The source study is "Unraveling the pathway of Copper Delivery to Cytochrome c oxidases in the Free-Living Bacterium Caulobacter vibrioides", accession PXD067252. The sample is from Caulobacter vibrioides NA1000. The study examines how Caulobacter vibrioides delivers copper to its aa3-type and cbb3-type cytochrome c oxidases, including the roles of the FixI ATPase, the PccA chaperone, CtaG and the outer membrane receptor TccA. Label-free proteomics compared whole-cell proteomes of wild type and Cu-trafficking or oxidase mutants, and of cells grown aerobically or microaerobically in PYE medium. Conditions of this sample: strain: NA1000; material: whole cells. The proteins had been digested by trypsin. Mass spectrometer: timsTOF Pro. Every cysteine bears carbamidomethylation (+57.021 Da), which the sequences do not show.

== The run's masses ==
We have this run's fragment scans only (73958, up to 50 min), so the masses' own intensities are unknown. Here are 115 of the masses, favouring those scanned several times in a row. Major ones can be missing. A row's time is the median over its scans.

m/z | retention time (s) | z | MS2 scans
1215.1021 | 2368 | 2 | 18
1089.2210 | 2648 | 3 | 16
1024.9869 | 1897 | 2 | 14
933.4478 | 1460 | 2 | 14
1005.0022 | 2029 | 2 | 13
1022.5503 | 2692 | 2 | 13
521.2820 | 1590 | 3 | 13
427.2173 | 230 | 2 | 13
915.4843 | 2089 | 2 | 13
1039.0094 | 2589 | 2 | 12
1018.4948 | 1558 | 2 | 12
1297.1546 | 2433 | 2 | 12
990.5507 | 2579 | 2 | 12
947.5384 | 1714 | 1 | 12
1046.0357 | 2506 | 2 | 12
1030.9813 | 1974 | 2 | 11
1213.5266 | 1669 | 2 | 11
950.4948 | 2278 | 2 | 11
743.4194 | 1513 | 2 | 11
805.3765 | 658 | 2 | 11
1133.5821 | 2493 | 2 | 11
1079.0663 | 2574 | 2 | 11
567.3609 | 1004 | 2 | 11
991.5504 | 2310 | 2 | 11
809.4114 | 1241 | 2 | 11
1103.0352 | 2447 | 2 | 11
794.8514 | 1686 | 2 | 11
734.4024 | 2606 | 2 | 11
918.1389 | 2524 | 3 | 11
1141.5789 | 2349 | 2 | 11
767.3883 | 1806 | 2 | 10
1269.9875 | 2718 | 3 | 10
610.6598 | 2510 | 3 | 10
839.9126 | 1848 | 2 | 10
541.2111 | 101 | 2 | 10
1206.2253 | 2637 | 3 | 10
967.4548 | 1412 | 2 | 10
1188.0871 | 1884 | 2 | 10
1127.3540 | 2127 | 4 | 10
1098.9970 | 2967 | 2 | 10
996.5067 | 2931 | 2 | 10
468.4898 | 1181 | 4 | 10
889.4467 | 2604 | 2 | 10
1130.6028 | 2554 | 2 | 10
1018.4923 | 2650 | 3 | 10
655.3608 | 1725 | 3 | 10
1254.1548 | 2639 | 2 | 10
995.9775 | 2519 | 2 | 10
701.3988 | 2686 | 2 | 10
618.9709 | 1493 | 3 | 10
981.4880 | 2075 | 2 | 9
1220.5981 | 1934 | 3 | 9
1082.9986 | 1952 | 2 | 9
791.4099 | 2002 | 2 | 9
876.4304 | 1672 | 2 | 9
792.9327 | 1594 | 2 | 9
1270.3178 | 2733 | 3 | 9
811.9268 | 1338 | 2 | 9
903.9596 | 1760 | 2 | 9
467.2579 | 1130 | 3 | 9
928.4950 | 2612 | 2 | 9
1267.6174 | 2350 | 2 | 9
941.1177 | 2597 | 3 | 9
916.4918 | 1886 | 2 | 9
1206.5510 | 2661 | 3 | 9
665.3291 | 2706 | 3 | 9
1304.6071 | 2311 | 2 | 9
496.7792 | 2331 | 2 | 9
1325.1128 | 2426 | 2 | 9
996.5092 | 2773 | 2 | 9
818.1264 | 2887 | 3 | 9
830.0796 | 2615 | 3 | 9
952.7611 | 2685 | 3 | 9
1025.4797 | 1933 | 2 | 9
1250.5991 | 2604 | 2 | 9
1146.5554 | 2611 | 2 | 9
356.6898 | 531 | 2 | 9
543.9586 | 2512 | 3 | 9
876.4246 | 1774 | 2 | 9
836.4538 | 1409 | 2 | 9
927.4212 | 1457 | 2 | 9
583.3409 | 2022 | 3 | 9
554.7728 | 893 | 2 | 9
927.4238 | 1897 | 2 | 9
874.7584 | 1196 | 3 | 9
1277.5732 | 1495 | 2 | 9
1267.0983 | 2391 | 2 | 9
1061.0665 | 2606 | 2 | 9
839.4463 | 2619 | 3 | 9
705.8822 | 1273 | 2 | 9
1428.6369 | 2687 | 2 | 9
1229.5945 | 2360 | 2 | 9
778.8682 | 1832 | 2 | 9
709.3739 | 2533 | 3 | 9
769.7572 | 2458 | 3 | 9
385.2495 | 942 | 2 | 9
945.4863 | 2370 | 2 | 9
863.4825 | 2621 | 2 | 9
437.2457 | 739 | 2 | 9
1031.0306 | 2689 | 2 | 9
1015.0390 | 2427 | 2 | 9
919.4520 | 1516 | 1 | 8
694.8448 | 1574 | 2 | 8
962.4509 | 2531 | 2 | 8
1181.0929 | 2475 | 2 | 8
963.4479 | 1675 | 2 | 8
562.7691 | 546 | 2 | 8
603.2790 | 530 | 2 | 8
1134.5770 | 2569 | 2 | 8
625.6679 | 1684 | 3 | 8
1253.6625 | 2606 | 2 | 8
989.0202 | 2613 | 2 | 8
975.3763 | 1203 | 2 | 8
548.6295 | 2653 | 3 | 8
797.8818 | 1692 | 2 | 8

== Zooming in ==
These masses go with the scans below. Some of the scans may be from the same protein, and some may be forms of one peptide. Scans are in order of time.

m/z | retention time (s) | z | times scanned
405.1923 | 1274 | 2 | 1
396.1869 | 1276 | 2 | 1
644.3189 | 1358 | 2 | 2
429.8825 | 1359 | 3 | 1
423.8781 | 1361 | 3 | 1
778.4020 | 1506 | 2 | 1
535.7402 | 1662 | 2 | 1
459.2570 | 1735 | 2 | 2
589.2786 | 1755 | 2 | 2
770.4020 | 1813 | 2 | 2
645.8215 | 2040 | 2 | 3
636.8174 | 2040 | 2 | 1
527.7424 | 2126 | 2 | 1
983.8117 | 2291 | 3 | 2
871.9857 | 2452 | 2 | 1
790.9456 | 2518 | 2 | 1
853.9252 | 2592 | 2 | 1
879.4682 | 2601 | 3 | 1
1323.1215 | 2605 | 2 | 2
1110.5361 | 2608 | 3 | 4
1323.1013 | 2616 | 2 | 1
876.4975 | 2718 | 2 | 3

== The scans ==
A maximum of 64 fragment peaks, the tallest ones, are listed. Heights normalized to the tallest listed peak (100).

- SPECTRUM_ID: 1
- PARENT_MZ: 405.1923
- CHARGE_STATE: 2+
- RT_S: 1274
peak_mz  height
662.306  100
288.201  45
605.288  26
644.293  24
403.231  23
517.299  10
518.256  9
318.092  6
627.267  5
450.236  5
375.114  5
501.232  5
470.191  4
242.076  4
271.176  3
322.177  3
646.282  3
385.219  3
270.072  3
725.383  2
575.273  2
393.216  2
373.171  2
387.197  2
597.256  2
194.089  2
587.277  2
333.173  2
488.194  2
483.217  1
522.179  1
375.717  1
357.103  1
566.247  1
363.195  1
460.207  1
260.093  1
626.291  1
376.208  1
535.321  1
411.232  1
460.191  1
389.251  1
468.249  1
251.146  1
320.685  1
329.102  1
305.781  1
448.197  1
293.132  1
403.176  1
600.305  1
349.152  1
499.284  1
Peaks accounted for: 288.201: y2, 403.231: y3, 518.256: y4, 605.288: y5, 662.306: y6, 522.179: b5, 271.176: y2-NH3, 385.219: y3-H2O, 501.232: y4-NH3, 587.277: y5-H2O, 644.293: y6-H2O, 318.092: internal SDD, 375.114: internal GSDD
Putative peptide: FGSDDLR
Estimated probability: 99%
Lower-ranked matches: nothing close

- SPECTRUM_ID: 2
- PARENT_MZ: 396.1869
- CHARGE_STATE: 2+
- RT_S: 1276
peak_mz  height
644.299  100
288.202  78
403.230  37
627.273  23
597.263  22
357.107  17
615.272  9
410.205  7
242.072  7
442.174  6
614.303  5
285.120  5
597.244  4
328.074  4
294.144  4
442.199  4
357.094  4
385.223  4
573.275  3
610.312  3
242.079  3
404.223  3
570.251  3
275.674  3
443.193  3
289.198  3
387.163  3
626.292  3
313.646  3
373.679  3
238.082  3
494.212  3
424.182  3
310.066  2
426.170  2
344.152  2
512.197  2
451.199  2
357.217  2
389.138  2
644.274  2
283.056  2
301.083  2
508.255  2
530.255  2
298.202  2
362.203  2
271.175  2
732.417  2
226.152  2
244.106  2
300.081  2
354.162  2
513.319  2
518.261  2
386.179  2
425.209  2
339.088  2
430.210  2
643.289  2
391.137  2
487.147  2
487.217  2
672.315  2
Relative to scan 1, this peptide measures about 18.01 Da lighter. Recurring here: scan 1's y2, y3 and y4. Moved by the same mass: scan 1's y6 to 644.299.
Peaks accounted for: 288.202: y2, 403.230: y3, 518.261: y4, 294.144: y5^2+, 644.299: y6, 389.138: b4, 271.175: y2-NH3, 385.223: y3-H2O, 570.251: y5-NH3, 626.292: y6-H2O, 627.273: y6-NH3, 313.646: y6-H2O^2+, 242.079: internal GS[-18.0106]D, 300.081: internal S[-18.0106]DD
Putative peptide: FGS[-18.0106]DDLR
Estimated probability: 85%
Lower-ranked matches: FGSD[-18.0106]DLR 5%
These differ only in where the modification sits.

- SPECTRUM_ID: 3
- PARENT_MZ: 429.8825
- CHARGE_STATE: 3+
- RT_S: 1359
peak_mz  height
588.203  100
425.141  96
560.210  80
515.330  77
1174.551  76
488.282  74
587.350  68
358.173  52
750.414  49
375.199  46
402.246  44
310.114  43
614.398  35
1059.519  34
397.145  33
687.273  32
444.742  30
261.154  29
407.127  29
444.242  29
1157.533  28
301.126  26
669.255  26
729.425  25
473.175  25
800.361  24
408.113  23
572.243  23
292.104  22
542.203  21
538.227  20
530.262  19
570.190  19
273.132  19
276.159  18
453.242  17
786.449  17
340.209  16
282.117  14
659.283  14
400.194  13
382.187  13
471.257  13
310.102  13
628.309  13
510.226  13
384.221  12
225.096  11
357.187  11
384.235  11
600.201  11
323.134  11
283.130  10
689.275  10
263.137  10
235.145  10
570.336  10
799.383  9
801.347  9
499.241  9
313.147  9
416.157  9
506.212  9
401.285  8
Peaks accounted for: 261.154: y3, 375.199: y4, 488.282: y5, 587.350: y6, 750.414: y7, 444.242: y8^2+, 1059.519: y10, 530.262: y10^2+, 1174.551: y11, 538.227: b5, 800.361: b7, 357.187: y4-H2O, 358.173: y4-NH3, 471.257: y5-NH3, 1157.533: y11-NH3, 510.226: a5, 310.114: internal GDH, 384.221: internal VLNG, 416.157: internal DHY, 425.141: internal DGDH, 473.175: internal GDHY, 444.742: y8^2+ 13C
Putative peptide: LDGDHYVLNGGK
Estimated probability: 99%
Lower-ranked matches: nothing close
Looks chimeric with: AGDVIQVR (2+), giving 402.246: y3, 515.330: y4, 614.398: y5, 729.425: y6, 786.449: y7

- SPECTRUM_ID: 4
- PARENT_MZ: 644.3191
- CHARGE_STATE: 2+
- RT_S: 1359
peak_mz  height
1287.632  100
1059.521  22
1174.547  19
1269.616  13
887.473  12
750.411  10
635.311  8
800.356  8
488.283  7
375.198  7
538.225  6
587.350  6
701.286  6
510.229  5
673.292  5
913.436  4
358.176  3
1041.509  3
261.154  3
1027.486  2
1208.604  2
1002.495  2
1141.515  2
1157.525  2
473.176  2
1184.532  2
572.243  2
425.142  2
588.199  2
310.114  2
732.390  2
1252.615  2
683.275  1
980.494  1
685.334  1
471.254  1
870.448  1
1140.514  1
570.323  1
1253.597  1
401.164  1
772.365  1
Same neutral mass as scan 3, at another charge and at about the same time. Shared peaks include scan 3's b7, y3, y4, y5, y6, y7, y10 and y11.
Peaks accounted for: 261.154: y3, 375.198: y4, 488.283: y5, 587.350: y6, 750.411: y7, 887.473: y8, 1002.495: y9, 1059.521: y10, 1174.547: y11, 401.164: b4, 538.225: b5, 701.286: b6, 800.356: b7, 913.436: b8, 1027.486: b9, 1141.515: b11, 358.176: y4-NH3, 471.254: y5-NH3, 570.323: y6-NH3, 870.448: y8-NH3, 1041.509: y10-H2O, 1157.525: y11-NH3, 683.275: b6-H2O, 510.229: a5, 673.292: a6, 772.365: a7, 635.311: prec-H2O^2+, 1287.632: prec, 310.114: internal GDH, 425.142: internal DGDH, 473.176: internal GDHY
Putative peptide: LDGDHYVLNGGK
Estimated probability: 99%
Lower-ranked matches: nothing close

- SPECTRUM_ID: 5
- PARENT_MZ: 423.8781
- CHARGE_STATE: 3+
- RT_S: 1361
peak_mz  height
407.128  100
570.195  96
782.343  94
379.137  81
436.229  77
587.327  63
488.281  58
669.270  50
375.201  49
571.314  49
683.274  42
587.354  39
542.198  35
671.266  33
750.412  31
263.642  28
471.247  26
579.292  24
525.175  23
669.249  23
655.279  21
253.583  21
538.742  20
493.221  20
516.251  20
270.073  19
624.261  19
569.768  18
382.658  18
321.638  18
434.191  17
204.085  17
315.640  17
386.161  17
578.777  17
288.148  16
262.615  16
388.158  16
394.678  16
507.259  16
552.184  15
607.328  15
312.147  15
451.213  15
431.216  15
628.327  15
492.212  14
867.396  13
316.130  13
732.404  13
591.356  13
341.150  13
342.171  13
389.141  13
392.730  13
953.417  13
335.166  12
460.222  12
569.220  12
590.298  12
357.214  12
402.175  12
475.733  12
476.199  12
Peaks accounted for: 375.201: y4, 488.281: y5, 587.354: y6, 750.412: y7, 578.777: y11^2+, 683.274: b6, 782.343: b7, 471.247: y5-NH3, 569.768: y11-H2O^2+, 655.279: a6, 270.073: internal D[-18.0106]GD, 407.128: internal D[-18.0106]GDH
Putative peptide: LD[-18.0106]GDHYVLNGGK
Estimated probability: 20%
Lower-ranked matches: LDGD[-18.0106]HYVLNGGK 20%; none of these 60%
These differ only in where the modification sits.

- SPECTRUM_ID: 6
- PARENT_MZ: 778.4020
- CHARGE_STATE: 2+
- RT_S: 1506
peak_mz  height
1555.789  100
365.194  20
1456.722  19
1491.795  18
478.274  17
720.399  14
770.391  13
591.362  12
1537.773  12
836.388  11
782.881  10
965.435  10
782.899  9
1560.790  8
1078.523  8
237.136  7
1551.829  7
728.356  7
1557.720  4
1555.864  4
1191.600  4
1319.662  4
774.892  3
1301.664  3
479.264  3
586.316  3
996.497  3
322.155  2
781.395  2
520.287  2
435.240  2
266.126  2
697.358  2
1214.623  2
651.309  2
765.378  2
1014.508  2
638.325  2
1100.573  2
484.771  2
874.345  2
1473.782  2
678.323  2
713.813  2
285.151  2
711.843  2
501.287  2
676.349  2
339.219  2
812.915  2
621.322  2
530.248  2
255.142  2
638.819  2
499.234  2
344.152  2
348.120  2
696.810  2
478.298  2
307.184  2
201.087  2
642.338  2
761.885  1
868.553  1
Peaks accounted for: 322.155: y2, 435.240: y3, 678.323: y5, 836.388: y7, 965.435: y8, 1078.523: y9, 1191.600: y10, 1319.662: y11, 1456.722: y12, 237.136: b2, 365.194: b3, 478.274: b4, 591.362: b5, 720.399: b6, 1301.664: y11-H2O, 1555.789: prec
Putative peptide: VHQILEGTNEIM[+15.9949]R
Estimated probability: 99%
Lower-ranked matches: nothing close

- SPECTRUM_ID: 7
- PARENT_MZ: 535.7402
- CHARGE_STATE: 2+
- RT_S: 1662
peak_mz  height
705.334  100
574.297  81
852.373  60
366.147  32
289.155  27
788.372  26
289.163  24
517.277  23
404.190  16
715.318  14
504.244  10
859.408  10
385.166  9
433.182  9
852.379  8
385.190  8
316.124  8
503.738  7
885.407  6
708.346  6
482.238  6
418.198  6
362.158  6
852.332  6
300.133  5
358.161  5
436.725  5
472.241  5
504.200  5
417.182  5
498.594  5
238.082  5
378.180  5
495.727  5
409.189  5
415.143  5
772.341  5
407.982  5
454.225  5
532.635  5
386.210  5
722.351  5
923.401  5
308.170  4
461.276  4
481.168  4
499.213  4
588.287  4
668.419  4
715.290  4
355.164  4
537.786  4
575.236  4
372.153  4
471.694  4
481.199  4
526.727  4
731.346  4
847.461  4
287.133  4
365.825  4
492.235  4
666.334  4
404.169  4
Peaks accounted for: 289.163: y3, 404.190: y4, 517.277: y5, 574.297: y6, 705.334: y7, 852.373: y8, 923.401: y9, 366.147: b3, 788.372: y8-CH4SO, 859.408: y9-CH4SO, 417.182: internal MGLD
Putative peptide: FAM[+15.9949]MGLDGGR
Estimated probability: 99%
Lower-ranked matches: nothing close

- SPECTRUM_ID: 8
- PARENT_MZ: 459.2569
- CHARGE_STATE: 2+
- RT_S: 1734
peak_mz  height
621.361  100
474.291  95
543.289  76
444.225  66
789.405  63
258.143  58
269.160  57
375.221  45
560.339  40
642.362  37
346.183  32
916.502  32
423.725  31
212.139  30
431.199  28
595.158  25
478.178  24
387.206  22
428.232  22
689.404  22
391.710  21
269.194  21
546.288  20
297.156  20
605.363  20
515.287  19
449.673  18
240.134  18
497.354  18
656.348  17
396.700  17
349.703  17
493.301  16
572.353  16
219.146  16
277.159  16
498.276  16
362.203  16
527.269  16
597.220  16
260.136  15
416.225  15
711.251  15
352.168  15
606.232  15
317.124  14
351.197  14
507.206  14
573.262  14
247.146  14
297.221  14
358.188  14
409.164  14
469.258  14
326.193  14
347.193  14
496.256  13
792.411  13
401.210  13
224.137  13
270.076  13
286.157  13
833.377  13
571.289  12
Peaks accounted for: 375.221: y3, 474.291: y4, 621.361: y5, 297.156: b4, 444.225: b5, 543.289: b6, 642.362: b7, 258.143: y2-H2O, 269.160: a4, 240.134: internal VS[-18.0106]A, 387.206: internal VS[-18.0106]AF
Putative peptide: GVS[-18.0106]AFVVEK
Estimated probability: 85%
Lower-ranked matches: none of these 15%

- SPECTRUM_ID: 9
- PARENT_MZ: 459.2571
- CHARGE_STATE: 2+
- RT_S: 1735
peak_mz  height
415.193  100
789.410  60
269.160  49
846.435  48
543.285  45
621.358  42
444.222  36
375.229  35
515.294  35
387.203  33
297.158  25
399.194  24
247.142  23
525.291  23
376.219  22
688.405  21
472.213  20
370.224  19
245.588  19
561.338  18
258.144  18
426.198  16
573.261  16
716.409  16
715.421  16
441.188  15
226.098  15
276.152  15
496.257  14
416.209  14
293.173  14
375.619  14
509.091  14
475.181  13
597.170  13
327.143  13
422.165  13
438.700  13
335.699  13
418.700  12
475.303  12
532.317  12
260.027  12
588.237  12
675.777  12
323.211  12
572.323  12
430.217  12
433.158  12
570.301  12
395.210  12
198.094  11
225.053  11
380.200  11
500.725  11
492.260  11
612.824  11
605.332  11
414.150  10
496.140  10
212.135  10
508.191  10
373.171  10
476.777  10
Same precursor as scan 8 and at about the same time. The peaks in common include scan 8's b4, b5, b6, y3 and y5.
Peaks accounted for: 276.152: y2, 375.229: y3, 621.358: y5, 297.158: b4, 444.222: b5, 543.285: b6, 258.144: y2-H2O, 525.291: b6-H2O, 269.160: a4, 515.294: a6
Putative peptide: GVS[-18.0106]AFVVEK
Estimated probability: 85%
Lower-ranked matches: none of these 15%

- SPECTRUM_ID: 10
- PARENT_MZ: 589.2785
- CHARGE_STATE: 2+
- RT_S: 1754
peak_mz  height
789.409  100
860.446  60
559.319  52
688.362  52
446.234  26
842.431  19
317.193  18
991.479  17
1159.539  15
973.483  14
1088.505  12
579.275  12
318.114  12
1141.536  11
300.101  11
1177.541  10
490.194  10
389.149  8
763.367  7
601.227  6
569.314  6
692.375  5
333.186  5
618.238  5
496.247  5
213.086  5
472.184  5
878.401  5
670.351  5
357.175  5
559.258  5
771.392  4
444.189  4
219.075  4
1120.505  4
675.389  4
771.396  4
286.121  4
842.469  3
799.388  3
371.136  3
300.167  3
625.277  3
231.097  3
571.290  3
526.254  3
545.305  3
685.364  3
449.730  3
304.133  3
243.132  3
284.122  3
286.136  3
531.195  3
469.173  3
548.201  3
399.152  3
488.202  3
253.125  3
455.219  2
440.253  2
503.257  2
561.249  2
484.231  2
Peaks accounted for: 317.193: y3, 446.234: y4, 559.319: y5, 688.362: y6, 789.409: y7, 860.446: y8, 991.479: y9, 496.247: y9^2+, 318.114: b3, 389.149: b4, 490.194: b5, 300.167: y3-NH3, 670.351: y6-H2O, 771.396: y7-H2O, 842.431: y8-H2O, 973.483: y9-H2O, 1088.505: y10-H2O, 300.101: b3-H2O, 371.136: b4-H2O, 472.184: b5-H2O, 601.227: b6-H2O, 213.086: internal TE-H2O, 231.097: internal TE, 243.132: internal EL, 286.121: internal MAT-H2O, 304.133: internal MAT
Putative peptide: ADMATELEAAR
Estimated probability: 99%
Lower-ranked matches: nothing close

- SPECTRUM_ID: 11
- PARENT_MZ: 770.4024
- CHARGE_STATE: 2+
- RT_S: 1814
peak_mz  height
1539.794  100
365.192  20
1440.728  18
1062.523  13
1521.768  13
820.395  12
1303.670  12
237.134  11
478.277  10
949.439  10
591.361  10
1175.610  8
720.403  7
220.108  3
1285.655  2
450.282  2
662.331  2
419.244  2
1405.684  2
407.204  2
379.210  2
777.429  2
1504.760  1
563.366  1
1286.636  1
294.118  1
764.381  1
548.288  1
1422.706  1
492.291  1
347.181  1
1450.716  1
Relative to scan 6, the neutral mass is about 16.00 Da lighter. The peaks in common include that scan's b2, b3, b4, b5 and b6. Shifted by that mass: scan 6's y3 to 419.244, y5 to 662.331, y7 to 820.395, y8 to 949.439, y9 to 1062.523.
Peaks accounted for: 419.244: y3, 548.288: y4, 662.331: y5, 820.395: y7, 949.439: y8, 1062.523: y9, 1175.610: y10, 1303.670: y11, 1440.728: y12, 237.134: b2, 365.192: b3, 478.277: b4, 591.361: b5, 720.403: b6, 777.429: b7, 1285.655: y11-H2O, 1286.636: y11-NH3, 1422.706: y12-H2O, 347.181: b3-H2O, 450.282: a4, 563.366: a5, 1539.794: prec, 379.210: internal HQI, 492.291: internal HQIL
Putative peptide: VHQILEGTNEIMR
Estimated probability: 99%
Lower-ranked matches: nothing close

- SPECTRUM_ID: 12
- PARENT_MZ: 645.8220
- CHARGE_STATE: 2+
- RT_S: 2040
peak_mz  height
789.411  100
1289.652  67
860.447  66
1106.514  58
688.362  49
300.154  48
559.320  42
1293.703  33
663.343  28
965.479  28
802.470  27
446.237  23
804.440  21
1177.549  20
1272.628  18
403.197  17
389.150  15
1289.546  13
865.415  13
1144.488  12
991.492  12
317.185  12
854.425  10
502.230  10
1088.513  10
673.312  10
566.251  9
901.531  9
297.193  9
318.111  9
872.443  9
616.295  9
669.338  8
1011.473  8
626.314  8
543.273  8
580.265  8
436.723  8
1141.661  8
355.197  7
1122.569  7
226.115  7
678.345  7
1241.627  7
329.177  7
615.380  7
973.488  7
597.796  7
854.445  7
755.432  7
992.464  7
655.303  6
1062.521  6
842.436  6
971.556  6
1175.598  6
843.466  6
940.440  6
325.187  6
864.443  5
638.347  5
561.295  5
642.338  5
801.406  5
Relative to scan 10, the neutral mass is about 113.09 Da heavier. Shared peaks include scan 10's y4, y5, y6, y7, y8 and y9. Moved by the same mass: that scan's b4 to 502.230 (b5 here).
Peaks accounted for: 446.237: y4, 559.320: y5, 688.362: y6, 789.411: y7, 860.447: y8, 991.492: y9, 1106.514: y10, 1177.549: y11, 300.154: b3, 502.230: b5, 842.436: y8-H2O, 973.488: y9-H2O, 1088.513: y10-H2O, 318.111: internal ADM, 389.150: internal ADMA
Putative peptide: LADMATELEAAR
Estimated probability: 99%
Lower-ranked matches: nothing close

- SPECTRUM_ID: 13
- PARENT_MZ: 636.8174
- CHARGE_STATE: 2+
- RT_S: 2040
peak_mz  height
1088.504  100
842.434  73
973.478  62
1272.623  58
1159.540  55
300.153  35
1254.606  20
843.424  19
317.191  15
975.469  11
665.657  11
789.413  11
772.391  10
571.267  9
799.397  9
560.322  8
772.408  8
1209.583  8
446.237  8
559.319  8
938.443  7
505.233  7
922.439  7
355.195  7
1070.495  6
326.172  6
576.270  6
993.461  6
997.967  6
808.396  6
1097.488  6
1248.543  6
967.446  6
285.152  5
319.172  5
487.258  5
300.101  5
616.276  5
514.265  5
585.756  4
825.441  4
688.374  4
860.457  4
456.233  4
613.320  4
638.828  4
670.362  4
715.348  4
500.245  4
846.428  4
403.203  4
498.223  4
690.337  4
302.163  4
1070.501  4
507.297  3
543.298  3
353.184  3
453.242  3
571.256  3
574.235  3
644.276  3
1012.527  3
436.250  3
Peaks accounted for: -
Putative peptide: unassigned

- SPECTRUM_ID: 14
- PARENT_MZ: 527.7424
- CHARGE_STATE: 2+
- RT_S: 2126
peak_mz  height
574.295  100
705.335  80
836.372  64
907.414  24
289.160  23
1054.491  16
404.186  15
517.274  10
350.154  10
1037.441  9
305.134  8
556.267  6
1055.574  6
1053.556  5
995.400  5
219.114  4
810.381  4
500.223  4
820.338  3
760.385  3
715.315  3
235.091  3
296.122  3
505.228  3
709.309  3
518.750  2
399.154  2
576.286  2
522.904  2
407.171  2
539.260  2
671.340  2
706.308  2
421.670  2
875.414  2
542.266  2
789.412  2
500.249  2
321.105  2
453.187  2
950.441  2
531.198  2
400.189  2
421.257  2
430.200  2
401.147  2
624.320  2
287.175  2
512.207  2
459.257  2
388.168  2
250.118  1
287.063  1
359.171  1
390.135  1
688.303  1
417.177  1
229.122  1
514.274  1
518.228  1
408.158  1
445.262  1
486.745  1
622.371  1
Against scan 7, this peptide measures about 16.00 Da lighter. Shared peaks include scan 7's y3, y4, y5, y6 and y7. Shifted by that mass: that scan's b3 to 350.154, y8 to 836.372, y9 to 907.414.
Peaks accounted for: 289.160: y3, 404.186: y4, 517.274: y5, 574.295: y6, 705.335: y7, 836.372: y8, 907.414: y9, 219.114: b2, 350.154: b3, 500.249: y5-NH3, 688.303: y7-NH3
Putative peptide: FAMMGLDGGR
Estimated probability: 99%
Lower-ranked matches: nothing close

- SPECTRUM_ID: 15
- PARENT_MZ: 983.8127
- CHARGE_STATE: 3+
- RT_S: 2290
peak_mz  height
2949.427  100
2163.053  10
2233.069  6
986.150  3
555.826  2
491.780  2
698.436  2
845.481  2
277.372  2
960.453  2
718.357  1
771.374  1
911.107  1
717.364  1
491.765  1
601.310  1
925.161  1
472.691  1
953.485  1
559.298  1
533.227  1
Peaks accounted for: 845.481: y7, 491.780: y8^2+, 555.826: y9^2+, 2233.069: y19, 717.364: b7, 771.374: b8-NH3, 2949.427: prec
Putative peptide: AFAEGQLAPHSADWDENKHFPVDVLR
Estimated probability: 60%
Lower-ranked matches: none of these 40%

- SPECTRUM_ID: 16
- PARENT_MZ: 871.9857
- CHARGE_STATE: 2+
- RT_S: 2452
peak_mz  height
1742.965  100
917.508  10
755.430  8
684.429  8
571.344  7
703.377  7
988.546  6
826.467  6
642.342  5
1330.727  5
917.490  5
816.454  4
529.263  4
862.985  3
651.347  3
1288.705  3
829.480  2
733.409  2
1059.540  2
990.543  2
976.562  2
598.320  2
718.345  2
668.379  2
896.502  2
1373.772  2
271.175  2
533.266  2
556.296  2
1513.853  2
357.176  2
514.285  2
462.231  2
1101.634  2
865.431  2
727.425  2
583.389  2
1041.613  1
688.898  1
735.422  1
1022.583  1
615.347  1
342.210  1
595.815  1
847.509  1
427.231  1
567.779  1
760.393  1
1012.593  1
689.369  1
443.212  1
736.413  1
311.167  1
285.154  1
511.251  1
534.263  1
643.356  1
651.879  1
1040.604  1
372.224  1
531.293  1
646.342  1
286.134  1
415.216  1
Peaks accounted for: 462.231: y4, 533.266: y5, 646.342: y6, 703.377: y7, 816.454: y8, 917.508: y9, 988.546: y10, 1101.634: y11, 271.175: b3, 529.263: b5, 642.342: b6, 755.430: b7, 826.467: b8, 1040.604: b10, 511.251: b5-H2O, 1022.583: b10-H2O, 862.985: prec-H2O^2+, 1742.965: prec, 443.212: internal AEEL, 1041.613: b10 13C
Putative peptide: AKAEELLATLGLASEAR
Estimated probability: 99%
Lower-ranked matches: nothing close

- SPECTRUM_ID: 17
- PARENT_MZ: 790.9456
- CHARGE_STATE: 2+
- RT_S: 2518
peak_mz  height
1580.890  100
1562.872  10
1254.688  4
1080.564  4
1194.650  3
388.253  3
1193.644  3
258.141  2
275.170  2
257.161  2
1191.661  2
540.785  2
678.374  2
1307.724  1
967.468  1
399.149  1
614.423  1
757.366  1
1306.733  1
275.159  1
Peaks accounted for: -
Putative peptide: no peptide assigned

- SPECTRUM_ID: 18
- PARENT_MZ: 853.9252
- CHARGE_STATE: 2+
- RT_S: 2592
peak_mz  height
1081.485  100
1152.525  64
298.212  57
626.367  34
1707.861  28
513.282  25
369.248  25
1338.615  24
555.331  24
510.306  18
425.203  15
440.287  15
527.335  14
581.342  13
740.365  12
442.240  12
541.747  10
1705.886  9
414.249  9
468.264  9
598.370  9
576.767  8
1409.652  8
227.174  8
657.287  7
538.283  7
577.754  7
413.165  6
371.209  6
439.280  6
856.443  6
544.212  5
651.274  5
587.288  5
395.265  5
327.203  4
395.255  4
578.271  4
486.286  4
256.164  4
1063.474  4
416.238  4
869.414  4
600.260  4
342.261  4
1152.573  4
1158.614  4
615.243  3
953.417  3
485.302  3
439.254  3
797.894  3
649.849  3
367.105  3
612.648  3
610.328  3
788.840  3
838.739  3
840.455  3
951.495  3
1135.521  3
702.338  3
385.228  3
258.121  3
Peaks accounted for: 425.203: y3, 538.283: y4, 740.365: y6, 869.414: y7, 1081.485: y9, 1152.525: y10, 576.767: y10^2+, 1338.615: y11, 1409.652: y12, 298.212: b3, 369.248: b4, 555.331: b5, 626.367: b6, 1063.474: y9-H2O, 527.335: a5, 598.370: a6, 227.174: internal LL, 371.209: internal LAW, 413.165: internal APDE, 657.287: internal PDEAMI
Putative peptide: ALLAWAPDEAMIYDK
Estimated probability: 99%
Lower-ranked matches: nothing close

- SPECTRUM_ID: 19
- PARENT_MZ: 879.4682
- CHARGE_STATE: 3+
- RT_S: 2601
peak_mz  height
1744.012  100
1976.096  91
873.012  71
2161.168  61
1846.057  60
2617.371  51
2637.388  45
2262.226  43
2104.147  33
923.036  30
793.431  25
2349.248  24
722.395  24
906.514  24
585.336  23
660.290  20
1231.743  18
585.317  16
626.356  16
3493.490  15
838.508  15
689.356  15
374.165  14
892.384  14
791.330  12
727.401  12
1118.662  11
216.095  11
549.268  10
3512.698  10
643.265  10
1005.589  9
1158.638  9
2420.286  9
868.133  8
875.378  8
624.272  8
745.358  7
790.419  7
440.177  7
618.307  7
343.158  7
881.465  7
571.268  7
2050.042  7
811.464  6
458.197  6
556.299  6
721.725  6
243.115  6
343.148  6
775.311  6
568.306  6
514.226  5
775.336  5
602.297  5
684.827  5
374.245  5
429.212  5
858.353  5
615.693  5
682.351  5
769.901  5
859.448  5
Peaks accounted for: 585.336: y5, 722.395: y6, 793.431: y7, 906.514: y8, 1005.589: y9, 1118.662: y10, 1231.743: y11, 1744.012: y17, 923.036: y18^2+, 1976.096: y19, 2104.147: y20, 2161.168: y21, 2262.226: y22, 2349.248: y23, 2420.286: y24, 216.095: b2, 374.165: b4, 660.290: b7, 791.330: b8, 892.384: b9, 568.306: y5-NH3, 514.226: b6-H2O, 643.265: b7-NH3
Putative peptide: TNASTGQMTPATSGVLLVLAHPALER isolated at M+1
Estimated probability: 90%
Lower-ranked matches: nothing close

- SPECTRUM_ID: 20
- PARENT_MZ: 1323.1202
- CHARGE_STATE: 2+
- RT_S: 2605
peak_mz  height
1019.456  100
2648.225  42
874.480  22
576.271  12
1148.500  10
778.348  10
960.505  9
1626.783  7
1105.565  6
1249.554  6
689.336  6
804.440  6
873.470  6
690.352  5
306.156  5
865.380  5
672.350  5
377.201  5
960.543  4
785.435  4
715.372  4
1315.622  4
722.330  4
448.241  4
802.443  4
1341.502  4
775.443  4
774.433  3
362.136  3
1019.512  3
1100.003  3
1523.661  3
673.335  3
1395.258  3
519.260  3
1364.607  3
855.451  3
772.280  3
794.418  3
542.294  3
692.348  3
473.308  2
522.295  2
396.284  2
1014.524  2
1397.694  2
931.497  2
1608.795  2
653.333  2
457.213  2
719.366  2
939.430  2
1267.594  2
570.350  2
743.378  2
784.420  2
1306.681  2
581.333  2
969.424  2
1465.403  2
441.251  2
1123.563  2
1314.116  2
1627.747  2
Peaks accounted for: 306.156: y2, 377.201: y3, 448.241: y4, 778.348: y8, 865.380: y9, 1019.456: y11, 1148.500: y12, 1249.554: y13, 1100.003: y21^2+, 576.271: b5, 802.443: b7, 873.470: b8, 960.505: b9, 1123.563: b10, 1626.783: b14, 784.420: b7-H2O, 855.451: b8-H2O, 1105.565: b10-H2O, 1608.795: b14-H2O, 1314.116: prec-H2O^2+, 362.136: internal TME
Putative peptide: LTTMELIASYCLTEPGSGSDAAAMR
Estimated probability: 99%
Lower-ranked matches: nothing close

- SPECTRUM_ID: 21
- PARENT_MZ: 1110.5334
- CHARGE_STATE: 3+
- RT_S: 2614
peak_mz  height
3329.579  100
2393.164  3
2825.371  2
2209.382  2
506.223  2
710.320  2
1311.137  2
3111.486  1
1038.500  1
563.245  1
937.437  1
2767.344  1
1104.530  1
Peaks accounted for: 1104.530: y19^2+, 2393.164: y21, 2767.344: y24, 3111.486: y28, 506.223: b5, 563.245: b6, 710.320: b7, 937.437: b9, 1038.500: y18-NH3^2+, 3329.579: prec
Putative peptide: FATDAGFQVANDALQLHGGYGYLQDYPLER
Estimated probability: 60%
Lower-ranked matches: none of these 40%

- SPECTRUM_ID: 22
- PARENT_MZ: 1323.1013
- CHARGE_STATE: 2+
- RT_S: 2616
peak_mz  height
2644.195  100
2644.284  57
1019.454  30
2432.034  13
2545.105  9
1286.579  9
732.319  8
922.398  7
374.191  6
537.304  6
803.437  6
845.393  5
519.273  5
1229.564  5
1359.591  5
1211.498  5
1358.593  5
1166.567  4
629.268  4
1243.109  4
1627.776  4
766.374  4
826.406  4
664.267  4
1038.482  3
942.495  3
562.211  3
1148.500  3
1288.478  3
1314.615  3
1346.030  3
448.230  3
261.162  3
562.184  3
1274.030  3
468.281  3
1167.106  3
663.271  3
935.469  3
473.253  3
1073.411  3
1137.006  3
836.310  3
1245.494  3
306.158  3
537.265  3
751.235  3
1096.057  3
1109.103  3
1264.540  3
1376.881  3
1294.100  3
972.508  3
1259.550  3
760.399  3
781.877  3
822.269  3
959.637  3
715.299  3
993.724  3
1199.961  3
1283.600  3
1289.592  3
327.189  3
Same precursor as scan 20 and at about the same time. The peaks in common include that scan's y2, y4, y11 and y12.
Peaks accounted for: 306.158: y2, 448.230: y4, 519.273: y5, 922.398: y10, 1019.454: y11, 1148.500: y12, 1283.600: b11, 942.495: b9-H2O, 1314.615: prec-NH3^2+
Putative peptide: LTTMELIASYCLTEPGSGSDAAAMR
Estimated probability: 90%
Lower-ranked matches: nothing close

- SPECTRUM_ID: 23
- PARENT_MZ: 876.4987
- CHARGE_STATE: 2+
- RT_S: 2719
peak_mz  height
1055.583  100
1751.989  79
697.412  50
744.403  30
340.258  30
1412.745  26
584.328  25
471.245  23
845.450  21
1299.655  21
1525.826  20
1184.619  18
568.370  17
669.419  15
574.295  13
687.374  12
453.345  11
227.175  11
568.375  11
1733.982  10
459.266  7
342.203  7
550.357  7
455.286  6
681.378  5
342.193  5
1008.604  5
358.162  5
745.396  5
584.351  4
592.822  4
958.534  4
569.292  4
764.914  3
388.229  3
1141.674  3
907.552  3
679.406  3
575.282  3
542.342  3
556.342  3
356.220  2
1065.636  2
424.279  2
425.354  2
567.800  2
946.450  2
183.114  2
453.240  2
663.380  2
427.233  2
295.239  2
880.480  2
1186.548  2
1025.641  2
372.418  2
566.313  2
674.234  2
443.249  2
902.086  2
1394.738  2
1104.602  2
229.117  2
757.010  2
Peaks accounted for: 388.229: y4, 459.266: y5, 574.295: y6, 687.374: y7, 744.403: y8, 845.450: y9, 958.534: y10, 1055.583: y11, 1184.619: y12, 592.822: y12^2+, 1299.655: y13, 1412.745: y14, 1525.826: y15, 227.175: b2, 340.258: b3, 453.345: b4, 568.370: b5, 697.412: b6, 907.552: b8, 1008.604: b9, 1065.636: b10, 1394.738: y14-H2O, 550.357: b5-H2O, 679.406: b6-H2O, 669.419: a6, 1751.989: prec, 229.117: internal LD, 342.203: internal ILD, 358.162: internal LDE, 455.286: internal LILD, 471.245: internal ILDE
Putative peptide: LLILDEPLTGLDAAAAR
Estimated probability: 99%
Lower-ranked matches: nothing close

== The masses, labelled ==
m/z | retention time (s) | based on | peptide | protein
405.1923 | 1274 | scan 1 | FGSDDLR | Acyl-CoA dehydrogenase, short-chain specific (A0A0H3C6G8)
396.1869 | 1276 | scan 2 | FGS[-18.0106]DDLR (site uncertain) | Acyl-CoA dehydrogenase, short-chain specific (A0A0H3C6G8)
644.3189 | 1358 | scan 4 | LDGDHYVLNGGK | Acyl-CoA dehydrogenase, short-chain specific (A0A0H3C6G8)
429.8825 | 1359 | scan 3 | LDGDHYVLNGGK | Acyl-CoA dehydrogenase, short-chain specific (A0A0H3C6G8)
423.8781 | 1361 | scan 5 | LD[-18.0106]GDHYVLNGGK (only a guess) | Acyl-CoA dehydrogenase, short-chain specific (A0A0H3C6G8), if the peptide is right
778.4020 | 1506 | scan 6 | VHQILEGTNEIM[+15.9949]R | Acyl-CoA dehydrogenase, short-chain specific (A0A0H3C6G8)
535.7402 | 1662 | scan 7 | FAM[+15.9949]MGLDGGR | Acyl-CoA dehydrogenase, short-chain specific (A0A0H3C6G8)
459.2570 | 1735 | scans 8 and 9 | GVS[-18.0106]AFVVEK | Acyl-CoA dehydrogenase, short-chain specific (A0A0H3C6G8)
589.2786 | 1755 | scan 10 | ADMATELEAAR | Acyl-CoA dehydrogenase, short-chain specific (A0A0H3C6G8)
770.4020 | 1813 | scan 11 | VHQILEGTNEIMR | Acyl-CoA dehydrogenase, short-chain specific (A0A0H3C6G8)
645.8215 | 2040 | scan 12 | LADMATELEAAR | Acyl-CoA dehydrogenase, short-chain specific (A0A0H3C6G8)
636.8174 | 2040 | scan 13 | unknown | -
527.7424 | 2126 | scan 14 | FAMMGLDGGR | Acyl-CoA dehydrogenase, short-chain specific (A0A0H3C6G8)
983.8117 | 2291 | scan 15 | AFAEGQLAPHSADWDENKHFPVDVLR (uncertain) | Acyl-CoA dehydrogenase, short-chain specific (A0A0H3C6G8), if the peptide is right
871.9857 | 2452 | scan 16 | AKAEELLATLGLASEAR | ABC transporter ATP-binding protein (A0A0H3C816)
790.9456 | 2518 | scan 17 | unknown | -
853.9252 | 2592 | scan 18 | ALLAWAPDEAMIYDK | ABC transporter ATP-binding protein (A0A0H3C816)
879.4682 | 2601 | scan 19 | TNASTGQMTPATSGVLLVLAHPALER isolated at M+1 | NAD(P)H-quinone reductase (A0A0H3C4P7)
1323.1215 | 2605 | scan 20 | LTTMELIASYCLTEPGSGSDAAAMR | Acyl-CoA dehydrogenase, short-chain specific (A0A0H3C6G8)
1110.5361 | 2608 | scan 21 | FATDAGFQVANDALQLHGGYGYLQDYPLER (uncertain) | Acyl-CoA dehydrogenase, short-chain specific (A0A0H3C6G8), if the peptide is right
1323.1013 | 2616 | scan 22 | LTTMELIASYCLTEPGSGSDAAAMR | Acyl-CoA dehydrogenase, short-chain specific (A0A0H3C6G8)
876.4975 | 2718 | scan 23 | LLILDEPLTGLDAAAAR | ABC transporter ATP-binding protein (A0A0H3C816)

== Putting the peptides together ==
- Scans 1, 2, 3, 4, 6, 7, 8, 9, 10, 11, 12, 14, 20 and 22: 8 peptides of Acyl-CoA dehydrogenase, short-chain specific (CCNA_01412, A0A0H3C6G8). These scans cover residues 102-108, 115-139, 144-155, 180-188, 234-243, 285-296 and 359-371 of its 381 residues. Scans 5, 15 and 21 may belong here too.
- Scans 16, 18 and 23: 3 peptides of ABC transporter ATP-binding protein (CCNA_00881, A0A0H3C816). These scans cover residues 80-94, 117-133 and 159-175 of its 250 residues.